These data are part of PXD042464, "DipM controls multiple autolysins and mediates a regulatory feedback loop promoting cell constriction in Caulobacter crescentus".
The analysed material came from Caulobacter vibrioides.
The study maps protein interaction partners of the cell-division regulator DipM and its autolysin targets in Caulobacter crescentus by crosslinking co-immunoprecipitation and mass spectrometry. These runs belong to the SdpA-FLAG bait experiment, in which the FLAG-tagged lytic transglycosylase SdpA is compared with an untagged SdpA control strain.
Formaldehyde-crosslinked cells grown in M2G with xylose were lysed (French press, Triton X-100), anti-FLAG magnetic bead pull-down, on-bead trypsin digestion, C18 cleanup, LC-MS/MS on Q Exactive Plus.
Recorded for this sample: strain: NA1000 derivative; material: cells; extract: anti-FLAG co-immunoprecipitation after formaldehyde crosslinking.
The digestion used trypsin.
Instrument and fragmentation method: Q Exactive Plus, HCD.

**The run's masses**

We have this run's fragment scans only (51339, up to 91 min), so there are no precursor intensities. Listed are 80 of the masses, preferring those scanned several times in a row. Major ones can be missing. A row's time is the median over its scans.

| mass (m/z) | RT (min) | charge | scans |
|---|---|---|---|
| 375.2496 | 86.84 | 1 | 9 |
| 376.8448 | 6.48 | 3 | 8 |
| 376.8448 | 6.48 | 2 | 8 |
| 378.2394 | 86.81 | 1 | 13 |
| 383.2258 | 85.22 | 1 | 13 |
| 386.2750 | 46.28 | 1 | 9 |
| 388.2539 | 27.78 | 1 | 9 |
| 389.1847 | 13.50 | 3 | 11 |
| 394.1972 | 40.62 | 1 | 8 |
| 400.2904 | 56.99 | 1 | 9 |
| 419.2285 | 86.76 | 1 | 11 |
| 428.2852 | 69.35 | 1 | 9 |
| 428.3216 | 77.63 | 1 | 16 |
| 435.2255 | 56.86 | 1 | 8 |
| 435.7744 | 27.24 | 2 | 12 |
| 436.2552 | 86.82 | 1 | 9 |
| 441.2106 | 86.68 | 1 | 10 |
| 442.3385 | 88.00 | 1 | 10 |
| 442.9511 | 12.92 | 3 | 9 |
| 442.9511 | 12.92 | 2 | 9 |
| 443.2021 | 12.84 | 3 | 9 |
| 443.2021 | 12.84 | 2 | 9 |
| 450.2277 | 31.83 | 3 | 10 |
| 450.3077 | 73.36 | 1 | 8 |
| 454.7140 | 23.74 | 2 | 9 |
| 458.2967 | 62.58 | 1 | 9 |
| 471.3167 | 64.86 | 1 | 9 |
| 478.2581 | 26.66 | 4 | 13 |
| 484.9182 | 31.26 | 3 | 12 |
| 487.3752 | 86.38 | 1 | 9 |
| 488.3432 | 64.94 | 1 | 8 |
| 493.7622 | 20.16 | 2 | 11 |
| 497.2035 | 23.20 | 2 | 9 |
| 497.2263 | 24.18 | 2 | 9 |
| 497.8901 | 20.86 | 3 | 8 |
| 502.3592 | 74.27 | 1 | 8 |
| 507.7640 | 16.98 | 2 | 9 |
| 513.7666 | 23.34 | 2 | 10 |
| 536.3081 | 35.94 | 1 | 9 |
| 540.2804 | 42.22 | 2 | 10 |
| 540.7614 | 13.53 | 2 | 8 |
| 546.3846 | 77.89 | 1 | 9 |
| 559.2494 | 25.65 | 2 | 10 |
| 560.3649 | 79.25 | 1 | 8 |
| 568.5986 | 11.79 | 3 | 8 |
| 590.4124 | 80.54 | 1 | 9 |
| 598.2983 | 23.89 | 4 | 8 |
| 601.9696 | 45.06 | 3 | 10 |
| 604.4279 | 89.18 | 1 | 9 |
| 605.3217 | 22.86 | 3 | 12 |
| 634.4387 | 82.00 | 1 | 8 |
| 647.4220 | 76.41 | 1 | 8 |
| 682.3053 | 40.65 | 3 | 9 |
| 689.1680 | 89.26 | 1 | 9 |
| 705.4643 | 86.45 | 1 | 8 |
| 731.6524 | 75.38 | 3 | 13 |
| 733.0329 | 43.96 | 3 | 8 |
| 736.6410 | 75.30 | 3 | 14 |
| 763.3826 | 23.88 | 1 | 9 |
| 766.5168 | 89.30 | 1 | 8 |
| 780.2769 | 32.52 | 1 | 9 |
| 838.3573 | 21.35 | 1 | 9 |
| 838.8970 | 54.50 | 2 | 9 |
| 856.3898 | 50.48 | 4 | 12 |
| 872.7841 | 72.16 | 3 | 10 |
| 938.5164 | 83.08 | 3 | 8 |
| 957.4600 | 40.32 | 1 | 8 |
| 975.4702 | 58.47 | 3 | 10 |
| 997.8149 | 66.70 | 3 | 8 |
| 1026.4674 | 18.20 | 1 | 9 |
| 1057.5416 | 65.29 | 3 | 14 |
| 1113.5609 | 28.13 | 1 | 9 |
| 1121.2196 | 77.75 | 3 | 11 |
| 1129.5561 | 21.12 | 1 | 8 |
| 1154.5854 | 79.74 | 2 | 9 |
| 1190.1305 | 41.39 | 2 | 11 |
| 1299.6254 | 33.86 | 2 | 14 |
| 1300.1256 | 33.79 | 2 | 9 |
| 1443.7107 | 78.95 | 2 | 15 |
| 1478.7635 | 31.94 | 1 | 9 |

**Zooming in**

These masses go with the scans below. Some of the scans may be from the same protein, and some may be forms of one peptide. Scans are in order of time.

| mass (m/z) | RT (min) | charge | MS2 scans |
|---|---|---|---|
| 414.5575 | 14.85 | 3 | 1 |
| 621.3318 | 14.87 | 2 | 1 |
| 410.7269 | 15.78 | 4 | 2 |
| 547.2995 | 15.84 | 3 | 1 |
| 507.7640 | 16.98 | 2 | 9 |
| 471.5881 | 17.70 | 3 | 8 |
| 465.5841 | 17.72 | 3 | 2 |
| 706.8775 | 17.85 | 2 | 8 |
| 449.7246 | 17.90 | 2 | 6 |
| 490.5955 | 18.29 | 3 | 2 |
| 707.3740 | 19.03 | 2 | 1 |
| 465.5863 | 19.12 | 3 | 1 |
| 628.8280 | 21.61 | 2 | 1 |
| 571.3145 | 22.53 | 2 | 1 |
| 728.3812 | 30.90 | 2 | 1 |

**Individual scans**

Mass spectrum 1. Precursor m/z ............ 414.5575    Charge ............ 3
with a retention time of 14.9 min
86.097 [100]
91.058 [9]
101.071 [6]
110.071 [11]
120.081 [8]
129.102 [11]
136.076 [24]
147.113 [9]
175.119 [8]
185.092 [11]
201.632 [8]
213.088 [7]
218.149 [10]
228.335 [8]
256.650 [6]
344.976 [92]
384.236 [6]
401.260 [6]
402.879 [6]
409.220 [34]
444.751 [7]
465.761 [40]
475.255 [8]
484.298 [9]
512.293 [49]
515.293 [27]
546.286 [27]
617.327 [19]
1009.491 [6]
Explained peaks: {"175.119": "y1 +R", "201.632": "y3²⁺ +RA", "409.220": "y7²⁺", "465.761": "y8²⁺ +I", "515.293": "y9²⁺ +V", "213.088": "b2 +DP", "185.092": "a2", "86.097": "imm L/I", "101.071": "imm Q"}
First choice: DPVITQADRAR
Match confidence: 99%

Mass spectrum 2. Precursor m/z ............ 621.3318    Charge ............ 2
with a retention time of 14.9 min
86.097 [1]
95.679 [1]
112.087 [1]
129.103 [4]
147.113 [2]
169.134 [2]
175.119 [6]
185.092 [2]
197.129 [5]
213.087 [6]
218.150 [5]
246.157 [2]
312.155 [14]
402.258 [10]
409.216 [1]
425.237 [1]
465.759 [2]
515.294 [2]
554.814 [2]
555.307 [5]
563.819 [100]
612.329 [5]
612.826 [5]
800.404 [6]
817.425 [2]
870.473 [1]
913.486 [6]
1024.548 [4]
The same neutral mass as scan 1, at another charge and at about the same time. Recurring here: that scan's b2, y1, y7²⁺, y8²⁺ and y9²⁺.
Explained peaks: {"175.119": "y1 +R", "246.157": "y2 +A", "402.258": "y3 +R", "817.425": "y7", "409.216": "y7²⁺", "465.759": "y8²⁺ +I", "515.294": "y9²⁺ +V", "563.819": "y10²⁺ +P", "213.087": "b2 +DP", "312.155": "b3 +V", "425.237": "b4 +I", "800.404": "y7-NH3", "913.486": "y8-NH3", "554.814": "y10-H2O²⁺", "555.307": "y10-NH3²⁺", "185.092": "a2", "612.329": "p-H2O²⁺", "612.826": "p-NH3²⁺", "169.134": "internal PV-CO", "197.129": "internal PV", "86.097": "imm L/I", "112.087": "imm R-NH3"}
First choice: DPVITQADRAR
Match confidence: 99%

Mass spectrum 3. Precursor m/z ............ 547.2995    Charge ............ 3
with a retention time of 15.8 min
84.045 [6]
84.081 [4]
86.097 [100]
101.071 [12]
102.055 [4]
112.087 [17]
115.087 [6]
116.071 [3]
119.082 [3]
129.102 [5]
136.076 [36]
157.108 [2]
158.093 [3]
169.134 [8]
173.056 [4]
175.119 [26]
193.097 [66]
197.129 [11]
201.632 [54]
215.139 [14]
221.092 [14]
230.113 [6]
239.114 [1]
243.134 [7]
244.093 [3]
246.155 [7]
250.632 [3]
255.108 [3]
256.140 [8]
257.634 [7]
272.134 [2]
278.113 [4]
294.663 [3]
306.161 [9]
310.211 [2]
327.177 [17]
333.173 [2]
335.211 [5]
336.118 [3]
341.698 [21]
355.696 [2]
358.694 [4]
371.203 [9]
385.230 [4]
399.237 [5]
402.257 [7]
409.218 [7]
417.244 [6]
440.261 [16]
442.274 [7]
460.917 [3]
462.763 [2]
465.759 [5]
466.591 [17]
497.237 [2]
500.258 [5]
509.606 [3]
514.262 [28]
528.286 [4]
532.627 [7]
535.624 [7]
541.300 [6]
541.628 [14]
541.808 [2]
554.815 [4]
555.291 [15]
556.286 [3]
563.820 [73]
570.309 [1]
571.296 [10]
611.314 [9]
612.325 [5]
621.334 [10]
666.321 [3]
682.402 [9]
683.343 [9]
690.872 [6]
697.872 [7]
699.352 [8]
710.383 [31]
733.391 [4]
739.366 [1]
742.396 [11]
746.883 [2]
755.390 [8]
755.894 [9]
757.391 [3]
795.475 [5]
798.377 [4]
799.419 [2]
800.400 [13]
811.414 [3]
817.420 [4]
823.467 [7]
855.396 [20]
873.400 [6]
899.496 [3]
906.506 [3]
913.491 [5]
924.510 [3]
Relative to scan 1, the neutral mass is about 398.23 Da heavier. The peaks in common include scan 1's y1, y3²⁺, y7²⁺ and y8²⁺. Moved by the same mass: scan 1's b2 to 611.314 (b5 here).
Explained peaks: {"175.119": "y1 +R", "246.155": "y2 +A", "402.257": "y3 +R", "201.632": "y3²⁺", "294.663": "y5²⁺ +AD", "358.694": "y6²⁺ +Q", "817.420": "y7 +T", "409.218": "y7²⁺", "465.759": "y8²⁺ +I", "563.820": "y10²⁺ +PV", "621.334": "y11²⁺ +D", "466.591": "y12³⁺ +R", "509.606": "y13³⁺ +E", "243.134": "b2 +LE", "399.237": "b3 +R", "514.262": "b4 +D", "257.634": "b4²⁺", "611.314": "b5 +P", "306.161": "b5²⁺", "710.383": "b6 +V", "355.696": "b6²⁺", "823.467": "b7 +I", "924.510": "b8 +T", "462.763": "b8²⁺", "697.872": "b12²⁺", "733.391": "b13²⁺ +A", "157.108": "y1-H2O", "158.093": "y1-NH3", "385.230": "y3-NH3", "500.258": "y4-NH3", "250.632": "y4-NH3²⁺", "570.309": "y5-H2O", "571.296": "y5-NH3", "699.352": "y6-NH3", "799.419": "y7-H2O", "800.400": "y7-NH3", "913.491": "y8-NH3", "554.815": "y10-H2O²⁺", "612.325": "y11-H2O²⁺", "690.872": "y12-NH3²⁺", "755.390": "y13-NH3²⁺", "497.237": "b4-NH3", "906.506": "b8-H2O", "215.139": "a2", "795.475": "a7", "541.300": "p-H2O³⁺", "541.628": "p-NH3³⁺", "169.134": "internal PV-CO", "197.129": "internal PV", "230.113": "internal TQ", "272.134": "internal RD", "310.211": "internal PVI", "84.045": "imm E-H2O", "86.097": "imm L/I", "101.071": "imm Q", "102.055": "imm E", "112.087": "imm R-NH3", "755.894": "y13-NH3²⁺ 13C"}
First choice: LERDPVITQADRAR
Match confidence: 99%

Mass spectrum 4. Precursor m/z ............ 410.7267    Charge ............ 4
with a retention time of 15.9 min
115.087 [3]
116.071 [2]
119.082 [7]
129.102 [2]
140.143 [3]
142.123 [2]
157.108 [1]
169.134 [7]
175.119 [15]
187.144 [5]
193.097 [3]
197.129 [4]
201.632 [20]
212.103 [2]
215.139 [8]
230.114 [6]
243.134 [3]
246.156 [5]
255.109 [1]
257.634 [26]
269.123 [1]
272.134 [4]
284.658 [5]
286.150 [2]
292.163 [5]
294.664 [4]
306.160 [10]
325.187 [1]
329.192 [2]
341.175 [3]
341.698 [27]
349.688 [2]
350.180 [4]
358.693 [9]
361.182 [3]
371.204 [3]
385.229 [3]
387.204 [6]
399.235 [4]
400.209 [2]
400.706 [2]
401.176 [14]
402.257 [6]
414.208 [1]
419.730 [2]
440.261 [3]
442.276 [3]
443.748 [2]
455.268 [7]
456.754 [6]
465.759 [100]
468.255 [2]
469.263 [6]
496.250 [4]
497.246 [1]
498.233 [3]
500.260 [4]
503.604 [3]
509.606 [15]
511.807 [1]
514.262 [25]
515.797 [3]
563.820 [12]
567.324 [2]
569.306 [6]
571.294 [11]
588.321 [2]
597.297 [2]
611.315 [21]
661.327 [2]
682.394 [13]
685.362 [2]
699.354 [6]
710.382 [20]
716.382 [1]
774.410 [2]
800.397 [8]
The same neutral mass as scan 3, in a different charge state and at about the same time. Shared peaks include scan 3's y2, y3, y3²⁺, y5²⁺, y6²⁺, y8²⁺, y10²⁺ and y13³⁺.
Explained peaks: {"175.119": "y1 +R", "246.156": "y2 +A", "402.257": "y3 +R", "201.632": "y3²⁺", "588.321": "y5 +AD", "294.664": "y5²⁺", "716.382": "y6 +Q", "358.693": "y6²⁺", "465.759": "y8²⁺ +IT", "563.820": "y10²⁺ +PV", "509.606": "y13³⁺ +ERD", "243.134": "b2 +LE", "399.235": "b3 +R", "514.262": "b4 +D", "257.634": "b4²⁺", "611.315": "b5 +P", "306.160": "b5²⁺", "710.382": "b6 +V", "157.108": "y1-H2O", "385.229": "y3-NH3", "500.260": "y4-NH3", "571.294": "y5-NH3", "286.150": "y5-NH3²⁺", "699.354": "y6-NH3", "349.688": "y6-H2O²⁺", "350.180": "y6-NH3²⁺", "800.397": "y7-NH3", "400.209": "y7-H2O²⁺", "400.706": "y7-NH3²⁺", "456.754": "y8-H2O²⁺", "496.250": "b4-H2O", "215.139": "a2", "169.134": "internal PV-CO", "197.129": "internal PV", "212.103": "internal TQ-H2O", "230.114": "internal TQ", "272.134": "internal RD", "401.176": "internal ERD", "414.208": "internal ADRA", "468.255": "internal RDPV", "498.233": "internal ERDP"}
First choice: LERDPVITQADRAR
Match confidence: 99%

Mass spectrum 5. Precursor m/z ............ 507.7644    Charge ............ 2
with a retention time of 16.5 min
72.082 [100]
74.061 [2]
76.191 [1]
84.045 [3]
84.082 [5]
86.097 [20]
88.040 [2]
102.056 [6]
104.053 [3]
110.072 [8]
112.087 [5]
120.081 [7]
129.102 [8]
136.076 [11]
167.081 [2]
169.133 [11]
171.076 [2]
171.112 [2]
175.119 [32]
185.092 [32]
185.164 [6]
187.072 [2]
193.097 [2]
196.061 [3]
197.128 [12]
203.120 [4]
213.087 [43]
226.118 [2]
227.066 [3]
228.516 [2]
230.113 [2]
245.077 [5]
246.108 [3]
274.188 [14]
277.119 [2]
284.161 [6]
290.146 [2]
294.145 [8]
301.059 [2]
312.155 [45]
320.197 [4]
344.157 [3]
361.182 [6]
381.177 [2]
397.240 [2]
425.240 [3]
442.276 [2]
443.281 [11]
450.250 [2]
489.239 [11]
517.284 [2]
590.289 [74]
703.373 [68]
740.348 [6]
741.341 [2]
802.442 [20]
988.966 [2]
Compared with scan 2, this peptide measures about 227.13 Da lighter. Shared peaks include scan 2's b2, b3, b4 and y1. Moved by the same mass, divided by the ion's charge: scan 2's y7 to 590.289 (y5 here), y10²⁺ to 450.250 (y8²⁺ here).
Explained peaks: {"175.119": "y1 +R", "290.146": "y2 +D", "361.182": "y3 +A", "489.239": "y4 +Q", "590.289": "y5 +T", "703.373": "y6 +I", "802.442": "y7 +V", "450.250": "y8²⁺ +P", "213.087": "b2 +DP", "312.155": "b3 +V", "425.240": "b4 +I", "344.157": "y3-NH3", "294.145": "b3-H2O", "88.040": "a1", "185.092": "a2", "284.161": "a3", "169.133": "internal PV-CO", "187.072": "internal AD", "197.128": "internal PV", "230.113": "internal TQ", "72.082": "imm V", "74.061": "imm T", "84.045": "imm Q-NH3", "86.097": "imm L/I", "112.087": "imm R-NH3"}
First choice: DPVITQADR
Match confidence: 99%

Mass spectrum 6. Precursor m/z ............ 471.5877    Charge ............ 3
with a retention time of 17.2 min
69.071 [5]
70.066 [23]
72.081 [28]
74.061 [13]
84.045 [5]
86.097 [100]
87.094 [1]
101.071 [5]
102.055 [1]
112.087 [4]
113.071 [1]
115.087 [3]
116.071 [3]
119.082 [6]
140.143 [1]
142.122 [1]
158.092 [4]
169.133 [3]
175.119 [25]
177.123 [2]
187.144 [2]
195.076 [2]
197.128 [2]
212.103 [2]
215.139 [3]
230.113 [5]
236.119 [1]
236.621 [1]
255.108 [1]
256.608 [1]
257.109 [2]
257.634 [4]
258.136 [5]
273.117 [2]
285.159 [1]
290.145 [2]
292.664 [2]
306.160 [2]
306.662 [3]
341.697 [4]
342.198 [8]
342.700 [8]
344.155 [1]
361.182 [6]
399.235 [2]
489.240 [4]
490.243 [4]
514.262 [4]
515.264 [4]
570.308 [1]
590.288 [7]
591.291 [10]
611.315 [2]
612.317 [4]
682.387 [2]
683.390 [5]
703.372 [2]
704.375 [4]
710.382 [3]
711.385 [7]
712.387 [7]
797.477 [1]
Relative to scan 3, this peptide measures about 227.14 Da lighter. Shared peaks include scan 3's b3, b4, b4²⁺, b5, b5²⁺, b6 and y1. Moved by the same mass: that scan's y7 to 590.288 (y5 here).
Explained peaks: {"175.119": "y1 +R", "290.145": "y2 +D", "361.182": "y3 +A", "489.240": "y4 +Q", "590.288": "y5 +T", "703.372": "y6 +I", "399.235": "b3 +LER", "514.262": "b4 +D", "257.634": "b4²⁺", "611.315": "b5 +P", "306.160": "b5²⁺", "710.382": "b6 +V", "158.092": "y1-NH3", "273.117": "y2-NH3", "344.155": "y3-NH3", "236.119": "y4-H2O²⁺", "215.139": "a2", "682.387": "a6", "169.133": "internal PV-CO", "197.128": "internal PV", "212.103": "internal TQ-H2O", "230.113": "internal TQ", "70.066": "imm P", "72.081": "imm V", "74.061": "imm T", "84.045": "imm E-H2O", "86.097": "imm L/I", "101.071": "imm Q", "102.055": "imm E", "112.087": "imm R-NH3"}
First choice: LERDPVITQADR
Match confidence: 99%

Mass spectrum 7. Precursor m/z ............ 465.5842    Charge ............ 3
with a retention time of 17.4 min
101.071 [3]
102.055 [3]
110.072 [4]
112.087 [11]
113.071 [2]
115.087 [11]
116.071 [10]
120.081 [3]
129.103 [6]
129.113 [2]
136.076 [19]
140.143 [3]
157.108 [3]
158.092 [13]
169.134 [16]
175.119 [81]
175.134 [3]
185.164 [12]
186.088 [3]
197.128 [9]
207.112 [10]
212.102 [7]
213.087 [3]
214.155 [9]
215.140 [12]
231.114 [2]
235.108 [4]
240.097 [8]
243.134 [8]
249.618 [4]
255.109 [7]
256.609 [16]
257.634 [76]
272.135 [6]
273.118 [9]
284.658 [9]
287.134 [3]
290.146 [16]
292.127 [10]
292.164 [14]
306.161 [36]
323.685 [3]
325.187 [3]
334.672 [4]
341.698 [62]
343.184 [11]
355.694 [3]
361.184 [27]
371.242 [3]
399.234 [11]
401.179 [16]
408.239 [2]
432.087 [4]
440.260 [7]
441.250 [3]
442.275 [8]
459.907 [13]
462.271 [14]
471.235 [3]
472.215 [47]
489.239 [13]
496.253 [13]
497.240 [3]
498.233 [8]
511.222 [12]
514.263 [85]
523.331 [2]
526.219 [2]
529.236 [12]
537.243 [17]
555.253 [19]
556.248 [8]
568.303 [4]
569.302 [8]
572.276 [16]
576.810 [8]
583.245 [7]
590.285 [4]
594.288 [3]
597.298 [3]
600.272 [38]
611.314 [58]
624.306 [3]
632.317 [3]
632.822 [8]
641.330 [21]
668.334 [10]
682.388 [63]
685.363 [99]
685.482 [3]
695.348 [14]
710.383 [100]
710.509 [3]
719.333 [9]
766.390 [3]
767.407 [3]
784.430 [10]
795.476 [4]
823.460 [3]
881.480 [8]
Relative to scan 6, this peptide measures about 18.01 Da lighter. Recurring here: that scan's b4²⁺, b5, b5²⁺, b6, y1, y2, y3 and y4. Moved by the same mass: scan 6's y5 to 572.276, y6 to 685.363.
Explained peaks: {"175.119": "y1 +R", "290.146": "y2 +D", "361.184": "y3 +A", "489.239": "y4 +Q", "572.276": "y5 +T[Dehydrated]", "685.363": "y6 +I", "343.184": "y6²⁺", "784.430": "y7 +V", "881.480": "y8 +P", "441.250": "y8²⁺", "576.810": "y10²⁺ +RD", "641.330": "y11²⁺ +E", "243.134": "b2 +LE", "399.234": "b3 +R", "514.263": "b4 +D", "257.634": "b4²⁺", "611.314": "b5 +P", "306.161": "b5²⁺", "710.383": "b6 +V", "355.694": "b6²⁺", "823.460": "b7 +I", "157.108": "y1-H2O", "158.092": "y1-NH3", "272.135": "y2-H2O", "273.118": "y2-NH3", "471.235": "y4-H2O", "472.215": "y4-NH3", "555.253": "y5-NH3", "668.334": "y6-NH3", "334.672": "y6-NH3²⁺", "767.407": "y7-NH3", "632.822": "y11-NH3²⁺", "496.253": "b4-H2O", "497.240": "b4-NH3", "594.288": "b5-NH3", "215.140": "a2", "371.242": "a3", "682.388": "a6", "795.476": "a7", "459.907": "p-NH3³⁺", "169.134": "internal PV-CO", "197.128": "internal PV", "212.102": "internal T[Dehydrated]Q", "213.087": "internal DP", "325.187": "internal IT[Dehydrated]Q", "401.179": "internal ERD", "498.233": "internal ERDP", "101.071": "imm Q", "102.055": "imm E", "112.087": "imm R-NH3", "129.113": "imm R"}
First choice: LERDPVIT[Dehydrated]QADR
Match confidence: 90%

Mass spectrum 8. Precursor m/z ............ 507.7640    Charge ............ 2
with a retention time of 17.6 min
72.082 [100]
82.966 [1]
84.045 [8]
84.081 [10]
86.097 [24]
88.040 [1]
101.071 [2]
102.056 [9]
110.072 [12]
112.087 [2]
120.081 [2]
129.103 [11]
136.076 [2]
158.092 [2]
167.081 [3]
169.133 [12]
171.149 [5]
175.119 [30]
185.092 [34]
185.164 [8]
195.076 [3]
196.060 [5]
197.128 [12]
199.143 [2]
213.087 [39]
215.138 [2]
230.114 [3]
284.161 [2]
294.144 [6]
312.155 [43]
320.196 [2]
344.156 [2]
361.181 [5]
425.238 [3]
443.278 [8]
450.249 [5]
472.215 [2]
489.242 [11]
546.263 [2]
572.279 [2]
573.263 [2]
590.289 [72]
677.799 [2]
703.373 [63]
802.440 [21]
Same precursor as scan 5. The peaks in common include scan 5's b4, y1, y3, y4, y5, y6, y7 and y8²⁺.
Explained peaks: {"175.119": "y1 +R", "361.181": "y3 +AD", "489.242": "y4 +Q", "590.289": "y5 +T", "703.373": "y6 +I", "802.440": "y7 +V", "450.249": "y8²⁺ +P", "213.087": "b2 +DP", "312.155": "b3 +V", "425.238": "b4 +I", "158.092": "y1-NH3", "344.156": "y3-NH3", "472.215": "y4-NH3", "572.279": "y5-H2O", "573.263": "y5-NH3", "195.076": "b2-H2O", "294.144": "b3-H2O", "88.040": "a1", "185.092": "a2", "284.161": "a3", "169.133": "internal PV-CO", "197.128": "internal PV", "215.138": "internal IT", "230.114": "internal TQ", "72.082": "imm V", "84.045": "imm Q-NH3", "86.097": "imm L/I", "101.071": "imm Q", "112.087": "imm R-NH3"}
First choice: DPVITQADR
Match confidence: 99%

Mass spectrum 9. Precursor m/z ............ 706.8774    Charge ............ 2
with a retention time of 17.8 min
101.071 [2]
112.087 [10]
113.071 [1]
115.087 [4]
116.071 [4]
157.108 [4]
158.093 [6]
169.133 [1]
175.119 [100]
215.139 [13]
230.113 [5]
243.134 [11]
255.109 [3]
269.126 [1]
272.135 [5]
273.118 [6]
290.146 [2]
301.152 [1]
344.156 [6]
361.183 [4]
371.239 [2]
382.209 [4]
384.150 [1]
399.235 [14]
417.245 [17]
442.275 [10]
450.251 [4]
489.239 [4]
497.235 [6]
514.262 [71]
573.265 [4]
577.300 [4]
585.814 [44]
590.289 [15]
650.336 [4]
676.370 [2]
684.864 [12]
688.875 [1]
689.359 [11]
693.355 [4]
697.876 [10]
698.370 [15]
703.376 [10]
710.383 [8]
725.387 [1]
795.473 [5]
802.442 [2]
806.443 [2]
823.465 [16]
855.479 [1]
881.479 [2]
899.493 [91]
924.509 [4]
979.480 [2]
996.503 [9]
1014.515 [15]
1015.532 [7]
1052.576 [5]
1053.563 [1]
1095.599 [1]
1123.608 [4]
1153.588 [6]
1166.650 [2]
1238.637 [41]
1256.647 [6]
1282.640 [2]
Same neutral mass as scan 6, at another charge. Recurring here: scan 6's b4, b6, y1, y2, y3, y4, y5 and y6.
Explained peaks: {"175.119": "y1 +R", "290.146": "y2 +D", "361.183": "y3 +A", "489.239": "y4 +Q", "590.289": "y5 +T", "703.376": "y6 +I", "802.442": "y7 +V", "899.493": "y8 +P", "450.251": "y8²⁺", "1014.515": "y9 +D", "585.814": "y10²⁺ +R", "650.336": "y11²⁺ +E", "243.134": "b2 +LE", "399.235": "b3 +R", "514.262": "b4 +D", "710.383": "b6 +PV", "823.465": "b7 +I", "924.509": "b8 +T", "1052.576": "b9 +Q", "1123.608": "b10 +A", "1238.637": "b11 +D", "157.108": "y1-H2O", "158.093": "y1-NH3", "272.135": "y2-H2O", "273.118": "y2-NH3", "344.156": "y3-NH3", "573.265": "y5-NH3", "881.479": "y8-H2O", "996.503": "y9-H2O", "1153.588": "y10-NH3", "577.300": "y10-NH3²⁺", "1282.640": "y11-NH3", "382.209": "b3-NH3", "497.235": "b4-NH3", "693.355": "b6-NH3", "806.443": "b7-NH3", "215.139": "a2", "371.239": "a3", "795.473": "a7", "697.876": "p-H2O²⁺", "698.370": "p-NH3²⁺", "230.113": "internal TQ", "301.152": "internal TQA", "101.071": "imm Q", "112.087": "imm R-NH3"}
First choice: LERDPVITQADR
Match confidence: 99%

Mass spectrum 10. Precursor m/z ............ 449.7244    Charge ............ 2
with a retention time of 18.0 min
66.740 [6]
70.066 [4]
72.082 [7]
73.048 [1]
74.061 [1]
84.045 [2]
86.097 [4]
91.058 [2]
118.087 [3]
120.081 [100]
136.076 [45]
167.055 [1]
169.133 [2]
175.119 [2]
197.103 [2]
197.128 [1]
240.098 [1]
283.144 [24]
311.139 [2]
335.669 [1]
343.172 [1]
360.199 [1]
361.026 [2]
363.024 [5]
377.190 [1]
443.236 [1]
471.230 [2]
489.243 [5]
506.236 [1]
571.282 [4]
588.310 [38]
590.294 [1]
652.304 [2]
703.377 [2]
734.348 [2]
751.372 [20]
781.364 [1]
Explained peaks: {"118.087": "y1 +V", "588.310": "y5", "751.372": "y6 +Y", "311.139": "b2 +FY", "781.364": "b6", "571.282": "y5-NH3", "734.348": "y6-NH3", "283.144": "a2", "343.172": "internal GRE", "377.190": "internal YGR", "471.230": "internal GREQ", "506.236": "internal YGRE", "72.082": "imm V", "84.045": "imm E-H2O", "120.081": "imm F", "136.076": "imm Y"}
First choice: FYGREQV
Match confidence: 75%
Runners-up: none of these (prob. 25%)

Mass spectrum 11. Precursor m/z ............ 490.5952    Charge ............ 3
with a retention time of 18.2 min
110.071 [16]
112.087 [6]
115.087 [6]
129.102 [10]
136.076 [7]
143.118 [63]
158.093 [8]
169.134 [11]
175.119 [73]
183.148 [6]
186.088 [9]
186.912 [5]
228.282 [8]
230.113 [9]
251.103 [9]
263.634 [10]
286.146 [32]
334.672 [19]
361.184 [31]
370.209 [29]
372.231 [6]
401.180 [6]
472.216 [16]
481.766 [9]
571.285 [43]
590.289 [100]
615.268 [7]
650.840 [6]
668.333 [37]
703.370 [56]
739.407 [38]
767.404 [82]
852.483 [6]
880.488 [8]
Against scan 6, the neutral mass is about 57.02 Da heavier. Recurring here: scan 6's y1, y3, y5 and y6. Shifted by that mass, divided by the ion's charge: that scan's b4 to 571.285, b4²⁺ to 286.146, b5 to 668.333, b5²⁺ to 334.672, b6 to 767.404.
Explained peaks: {"175.119": "y1 +R", "361.184": "y3 +AD", "590.289": "y5 +TQ", "703.370": "y6 +I", "571.285": "b4", "286.146": "b4²⁺", "668.333": "b5 +P", "334.672": "b5²⁺", "767.404": "b6 +V", "880.488": "b7 +I", "158.093": "y1-NH3", "472.216": "y4-NH3", "143.118": "a1", "739.407": "a6", "230.113": "internal TQ", "401.180": "internal ERD", "112.087": "imm R-NH3"}
First choice: [Carbamidomethyl]-LERDPVITQADR
Match confidence: 55%
Runners-up: LE[Carbamidomethyl]RDPVITQADR (prob. 10%); none of these (prob. 35%)

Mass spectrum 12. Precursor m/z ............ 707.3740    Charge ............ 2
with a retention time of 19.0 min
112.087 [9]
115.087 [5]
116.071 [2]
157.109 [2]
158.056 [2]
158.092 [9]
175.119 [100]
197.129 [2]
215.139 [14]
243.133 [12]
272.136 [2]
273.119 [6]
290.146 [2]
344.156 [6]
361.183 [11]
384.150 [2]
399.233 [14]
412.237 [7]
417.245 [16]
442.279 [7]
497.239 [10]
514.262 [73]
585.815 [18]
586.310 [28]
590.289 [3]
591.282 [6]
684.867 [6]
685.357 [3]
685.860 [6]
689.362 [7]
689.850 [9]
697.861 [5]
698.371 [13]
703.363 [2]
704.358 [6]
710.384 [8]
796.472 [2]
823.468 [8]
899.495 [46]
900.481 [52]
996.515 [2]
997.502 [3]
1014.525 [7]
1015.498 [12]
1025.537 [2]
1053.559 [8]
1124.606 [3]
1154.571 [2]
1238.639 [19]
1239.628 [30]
Relative to scan 6, this peptide measures about 0.99 Da heavier. Shared peaks include scan 6's b3, b4, b6, y1, y2 and y3. Moved by the same mass: that scan's y6 to 704.358.
Explained peaks: {"175.119": "y1 +R", "290.146": "y2 +D", "361.183": "y3 +A", "704.358": "y6 +ITQ[Deamidated]", "900.481": "y8 +PV", "1015.498": "y9 +D", "586.310": "y10²⁺ +R", "243.133": "b2 +LE", "399.233": "b3 +R", "514.262": "b4 +D", "710.384": "b6 +PV", "823.468": "b7 +I", "412.237": "b7²⁺", "1053.559": "b9 +TQ[Deamidated]", "1239.628": "b11 +AD", "157.109": "y1-H2O", "158.092": "y1-NH3", "272.136": "y2-H2O", "273.119": "y2-NH3", "344.156": "y3-NH3", "997.502": "y9-H2O", "1154.571": "y10-NH3", "497.239": "b4-NH3", "215.139": "a2", "698.371": "p-H2O²⁺", "197.129": "internal PV", "112.087": "imm R-NH3"}
First choice: LERDPVITQ[Deamidated]ADR
Match confidence: 90%
Runners-up: LERDPVITQADR via the M+1 peak (prob. 5%)

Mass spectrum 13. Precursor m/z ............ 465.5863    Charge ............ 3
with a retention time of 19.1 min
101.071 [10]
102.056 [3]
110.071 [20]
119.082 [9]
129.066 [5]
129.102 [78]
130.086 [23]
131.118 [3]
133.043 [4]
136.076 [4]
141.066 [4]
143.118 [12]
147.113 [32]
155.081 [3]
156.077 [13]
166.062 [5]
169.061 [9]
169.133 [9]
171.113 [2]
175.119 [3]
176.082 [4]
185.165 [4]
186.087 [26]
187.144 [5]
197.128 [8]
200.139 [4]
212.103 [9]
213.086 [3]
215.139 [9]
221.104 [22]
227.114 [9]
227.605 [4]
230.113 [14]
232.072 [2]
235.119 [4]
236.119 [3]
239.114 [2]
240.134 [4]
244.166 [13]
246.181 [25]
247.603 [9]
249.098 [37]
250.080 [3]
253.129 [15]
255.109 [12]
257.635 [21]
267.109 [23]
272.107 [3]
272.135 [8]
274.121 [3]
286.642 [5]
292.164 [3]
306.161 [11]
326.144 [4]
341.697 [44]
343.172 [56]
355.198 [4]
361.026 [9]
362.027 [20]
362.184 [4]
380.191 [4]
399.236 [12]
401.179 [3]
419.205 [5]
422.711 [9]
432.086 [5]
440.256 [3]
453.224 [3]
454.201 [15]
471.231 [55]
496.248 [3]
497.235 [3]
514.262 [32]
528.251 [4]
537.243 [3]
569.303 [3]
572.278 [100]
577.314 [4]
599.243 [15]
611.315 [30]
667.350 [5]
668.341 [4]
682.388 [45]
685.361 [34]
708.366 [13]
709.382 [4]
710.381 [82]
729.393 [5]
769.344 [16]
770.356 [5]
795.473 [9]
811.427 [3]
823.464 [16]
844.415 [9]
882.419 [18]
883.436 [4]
Same precursor as scan 7, but 2 min later. A modification may sit on another residue here, which would move the fragments between the two sites. The peaks in common include scan 7's b4²⁺, b5, b5²⁺, b6, b7, y1, y5 and y6.
Explained peaks: {"175.119": "y1 +R", "272.135": "y2 +D[Dehydrated]", "343.172": "y3 +A", "471.231": "y4 +Q", "236.119": "y4²⁺", "572.278": "y5 +T", "286.642": "y5²⁺", "685.361": "y6 +I", "399.236": "b3 +LER", "514.262": "b4 +D", "257.635": "b4²⁺", "611.315": "b5 +P", "306.161": "b5²⁺", "710.381": "b6 +V", "823.464": "b7 +I", "255.109": "y2-NH3", "326.144": "y3-NH3", "453.224": "y4-H2O", "454.201": "y4-NH3", "227.114": "y4-H2O²⁺", "227.605": "y4-NH3²⁺", "667.350": "y6-H2O", "668.341": "y6-NH3", "496.248": "b4-H2O", "497.235": "b4-NH3", "215.139": "a2", "682.388": "a6", "795.473": "a7", "141.066": "internal AD[Dehydrated]-CO", "169.061": "internal AD[Dehydrated]", "169.133": "internal PV-CO", "197.128": "internal PV", "212.103": "internal TQ-H2O", "213.086": "internal DP", "230.113": "internal TQ", "401.179": "internal ERD", "101.071": "imm Q", "102.056": "imm E"}
First choice: LERDPVITQAD[Dehydrated]R
Match confidence: 90%

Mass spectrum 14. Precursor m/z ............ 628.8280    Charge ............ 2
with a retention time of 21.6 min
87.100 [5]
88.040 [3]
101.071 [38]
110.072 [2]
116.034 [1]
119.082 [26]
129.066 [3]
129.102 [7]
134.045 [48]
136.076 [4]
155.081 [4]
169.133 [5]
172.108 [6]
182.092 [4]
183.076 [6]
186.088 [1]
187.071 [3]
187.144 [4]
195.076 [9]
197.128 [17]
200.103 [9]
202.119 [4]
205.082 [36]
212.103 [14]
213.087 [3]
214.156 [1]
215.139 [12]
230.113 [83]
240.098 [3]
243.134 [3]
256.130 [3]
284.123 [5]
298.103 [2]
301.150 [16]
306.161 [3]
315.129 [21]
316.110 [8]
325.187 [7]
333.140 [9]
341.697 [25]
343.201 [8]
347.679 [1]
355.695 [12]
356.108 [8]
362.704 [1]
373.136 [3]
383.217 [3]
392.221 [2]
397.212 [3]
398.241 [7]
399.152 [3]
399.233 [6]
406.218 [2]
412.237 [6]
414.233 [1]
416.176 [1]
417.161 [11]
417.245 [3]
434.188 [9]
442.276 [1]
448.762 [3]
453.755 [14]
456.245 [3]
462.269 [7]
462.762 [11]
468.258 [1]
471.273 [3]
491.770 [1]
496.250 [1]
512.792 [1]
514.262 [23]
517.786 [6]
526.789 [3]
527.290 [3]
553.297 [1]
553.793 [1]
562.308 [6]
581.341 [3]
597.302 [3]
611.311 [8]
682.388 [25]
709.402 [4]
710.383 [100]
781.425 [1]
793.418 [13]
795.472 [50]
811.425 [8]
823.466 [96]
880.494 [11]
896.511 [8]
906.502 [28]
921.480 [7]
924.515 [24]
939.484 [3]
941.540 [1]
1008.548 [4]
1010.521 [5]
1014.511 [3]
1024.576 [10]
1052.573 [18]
Against scan 9, the neutral mass is about 156.10 Da lighter. The peaks in common include scan 9's b2, b3, b4, b6, b7, b8 and b9. Shifted by that mass: that scan's y2 to 134.045 (y1 here), y3 to 205.082 (y2 here), y4 to 333.140 (y3 here), y5 to 434.188 (y4 here).
Explained peaks: {"134.045": "y1 +D", "205.082": "y2 +A", "333.140": "y3 +Q", "434.188": "y4 +T", "1014.511": "y9", "243.134": "b2 +LE", "399.233": "b3 +R", "514.262": "b4 +D", "611.311": "b5 +P", "306.161": "b5²⁺", "710.383": "b6 +V", "355.695": "b6²⁺", "823.466": "b7 +I", "412.237": "b7²⁺", "924.515": "b8 +T", "462.762": "b8²⁺", "1052.573": "b9 +Q", "526.789": "b9²⁺", "562.308": "b10²⁺ +A", "116.034": "y1-H2O", "187.071": "y2-H2O", "315.129": "y3-H2O", "316.110": "y3-NH3", "416.176": "y4-H2O", "417.161": "y4-NH3", "496.250": "b4-H2O", "906.502": "b8-H2O", "453.755": "b8-H2O²⁺", "517.786": "b9-H2O²⁺", "553.297": "b10-H2O²⁺", "553.793": "b10-NH3²⁺", "215.139": "a2", "682.388": "a6", "795.472": "a7", "1024.576": "a9", "169.133": "internal PV-CO", "172.108": "internal QA-CO", "197.128": "internal PV", "200.103": "internal QA", "202.119": "internal TQ-CO", "212.103": "internal TQ-H2O", "213.087": "internal DP", "230.113": "internal TQ", "301.150": "internal TQA", "414.233": "internal ITQA", "468.258": "internal RDPV", "88.040": "imm D", "101.071": "imm Q", "527.290": "b9²⁺ 13C"}
First choice: LERDPVITQAD
Match confidence: 99%

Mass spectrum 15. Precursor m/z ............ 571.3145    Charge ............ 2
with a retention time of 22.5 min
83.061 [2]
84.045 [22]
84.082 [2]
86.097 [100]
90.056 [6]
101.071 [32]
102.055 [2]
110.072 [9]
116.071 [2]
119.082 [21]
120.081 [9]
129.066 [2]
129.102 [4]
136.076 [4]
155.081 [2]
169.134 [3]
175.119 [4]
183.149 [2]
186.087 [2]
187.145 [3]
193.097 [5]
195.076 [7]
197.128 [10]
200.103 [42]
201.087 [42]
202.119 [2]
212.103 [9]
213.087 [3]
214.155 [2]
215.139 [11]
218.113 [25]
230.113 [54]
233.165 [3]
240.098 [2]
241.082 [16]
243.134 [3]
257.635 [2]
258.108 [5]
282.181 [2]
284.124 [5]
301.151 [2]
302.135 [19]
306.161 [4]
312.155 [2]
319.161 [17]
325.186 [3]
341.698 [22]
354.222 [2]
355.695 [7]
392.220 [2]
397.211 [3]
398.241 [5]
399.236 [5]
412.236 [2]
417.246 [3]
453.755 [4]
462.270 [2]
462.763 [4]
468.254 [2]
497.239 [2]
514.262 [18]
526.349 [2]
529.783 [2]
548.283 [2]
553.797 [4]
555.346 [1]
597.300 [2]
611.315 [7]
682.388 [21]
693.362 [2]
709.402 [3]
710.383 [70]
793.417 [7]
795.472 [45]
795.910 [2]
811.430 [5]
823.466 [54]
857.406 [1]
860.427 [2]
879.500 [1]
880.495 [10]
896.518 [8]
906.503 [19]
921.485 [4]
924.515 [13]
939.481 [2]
Relative to scan 14, this peptide measures about 115.03 Da lighter. Recurring here: scan 14's b5, b5²⁺, b6, b6²⁺, b7, b7²⁺, b8 and b8²⁺. Moved by the same mass: scan 14's y2 to 90.056 (y1 here), y3 to 218.113 (y2 here), y4 to 319.161 (y3 here).
Explained peaks: {"90.056": "y1 +A", "218.113": "y2 +Q", "319.161": "y3 +T", "243.134": "b2 +LE", "399.236": "b3 +R", "514.262": "b4 +D", "611.315": "b5 +P", "306.161": "b5²⁺", "710.383": "b6 +V", "355.695": "b6²⁺", "823.466": "b7 +I", "412.236": "b7²⁺", "924.515": "b8 +T", "462.763": "b8²⁺", "200.103": "y2-H2O", "201.087": "y2-NH3", "301.151": "y3-H2O", "302.135": "y3-NH3", "497.239": "b4-NH3", "693.362": "b6-NH3", "906.503": "b8-H2O", "453.755": "b8-H2O²⁺", "215.139": "a2", "682.388": "a6", "795.472": "a7", "896.518": "a8", "169.134": "internal PV-CO", "197.128": "internal PV", "202.119": "internal TQ-CO", "212.103": "internal TQ-H2O", "213.087": "internal DP", "230.113": "internal TQ", "312.155": "internal DPV", "468.254": "internal RDPV", "84.045": "imm E-H2O", "86.097": "imm L/I", "101.071": "imm Q", "102.055": "imm E"}
First choice: LERDPVITQA
Match confidence: 99%

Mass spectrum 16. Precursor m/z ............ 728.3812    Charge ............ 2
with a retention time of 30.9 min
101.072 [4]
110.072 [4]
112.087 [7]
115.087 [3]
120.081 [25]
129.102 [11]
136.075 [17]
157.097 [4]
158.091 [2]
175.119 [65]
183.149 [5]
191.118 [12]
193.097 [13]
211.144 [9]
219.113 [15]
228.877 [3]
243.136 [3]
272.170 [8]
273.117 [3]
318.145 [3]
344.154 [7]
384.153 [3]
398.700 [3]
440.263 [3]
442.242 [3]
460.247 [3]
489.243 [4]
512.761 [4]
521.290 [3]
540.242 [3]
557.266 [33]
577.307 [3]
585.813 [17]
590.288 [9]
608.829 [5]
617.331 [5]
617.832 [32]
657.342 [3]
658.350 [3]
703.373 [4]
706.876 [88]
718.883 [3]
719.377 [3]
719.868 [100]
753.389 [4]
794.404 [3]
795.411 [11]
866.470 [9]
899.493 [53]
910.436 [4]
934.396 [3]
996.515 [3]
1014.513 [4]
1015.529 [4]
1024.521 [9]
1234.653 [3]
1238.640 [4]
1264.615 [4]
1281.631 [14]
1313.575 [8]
Compared with scan 6, the neutral mass is about 43.01 Da heavier. The peaks in common include scan 6's y1, y4, y5 and y6. Moved by the same mass: scan 6's b3 to 442.242, b4 to 557.266, b6 to 753.389.
Explained peaks: {"175.119": "y1 +R", "489.243": "y4 +QAD", "590.288": "y5 +T", "703.373": "y6 +I", "899.493": "y8 +PV", "1014.513": "y9 +D", "585.813": "y10²⁺ +R", "157.097": "b1 +[Carbamyl]-L", "442.242": "b3 +ER", "557.266": "b4 +D", "753.389": "b6 +PV", "866.470": "b7 +I", "1281.631": "b11", "158.091": "y1-NH3", "273.117": "y2-NH3", "344.154": "y3-NH3", "996.515": "y9-H2O", "540.242": "b4-NH3", "1264.615": "b11-NH3", "129.102": "a1", "719.377": "p-H2O²⁺", "719.868": "p-NH3²⁺", "101.072": "imm Q", "112.087": "imm R-NH3"}
First choice: [Carbamyl]-LERDPVITQADR
Match confidence: 85%
Runners-up: none of these (prob. 15%)

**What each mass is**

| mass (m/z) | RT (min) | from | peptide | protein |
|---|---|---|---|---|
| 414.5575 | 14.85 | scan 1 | DPVITQADRAR | sdpA |
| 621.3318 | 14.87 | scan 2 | DPVITQADRAR | sdpA |
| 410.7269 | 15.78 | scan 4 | LERDPVITQADRAR | sdpA |
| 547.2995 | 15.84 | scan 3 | LERDPVITQADRAR | sdpA |
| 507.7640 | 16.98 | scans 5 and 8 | DPVITQADR | sdpA |
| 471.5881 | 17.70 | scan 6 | LERDPVITQADR | sdpA |
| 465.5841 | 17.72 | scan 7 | LERDPVIT[Dehydrated]QADR | sdpA |
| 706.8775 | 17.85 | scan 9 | LERDPVITQADR | sdpA |
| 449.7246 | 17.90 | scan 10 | FYGREQV (uncertain) | sdpA, if the peptide is right |
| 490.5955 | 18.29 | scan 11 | [Carbamidomethyl]-LERDPVITQADR (uncertain) | sdpA, if the peptide is right |
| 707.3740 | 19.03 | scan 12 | LERDPVITQ[Deamidated]ADR | sdpA |
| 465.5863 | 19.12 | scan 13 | LERDPVITQAD[Dehydrated]R | sdpA |
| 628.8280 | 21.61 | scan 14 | LERDPVITQAD | sdpA |
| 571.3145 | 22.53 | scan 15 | LERDPVITQA | sdpA |
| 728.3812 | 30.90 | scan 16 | [Carbamyl]-LERDPVITQADR | sdpA |

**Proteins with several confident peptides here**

- Scans 1, 2, 3, 4, 5, 6, 7, 8, 9, 12, 13, 14, 15 and 16: 6 peptides of Soluble lytic murein transglycosylase SdpA (sdpA, A0A0H3C7P1). These scans cover residues 426-439 of its 699 residues. Scans 10 and 11 may belong here too.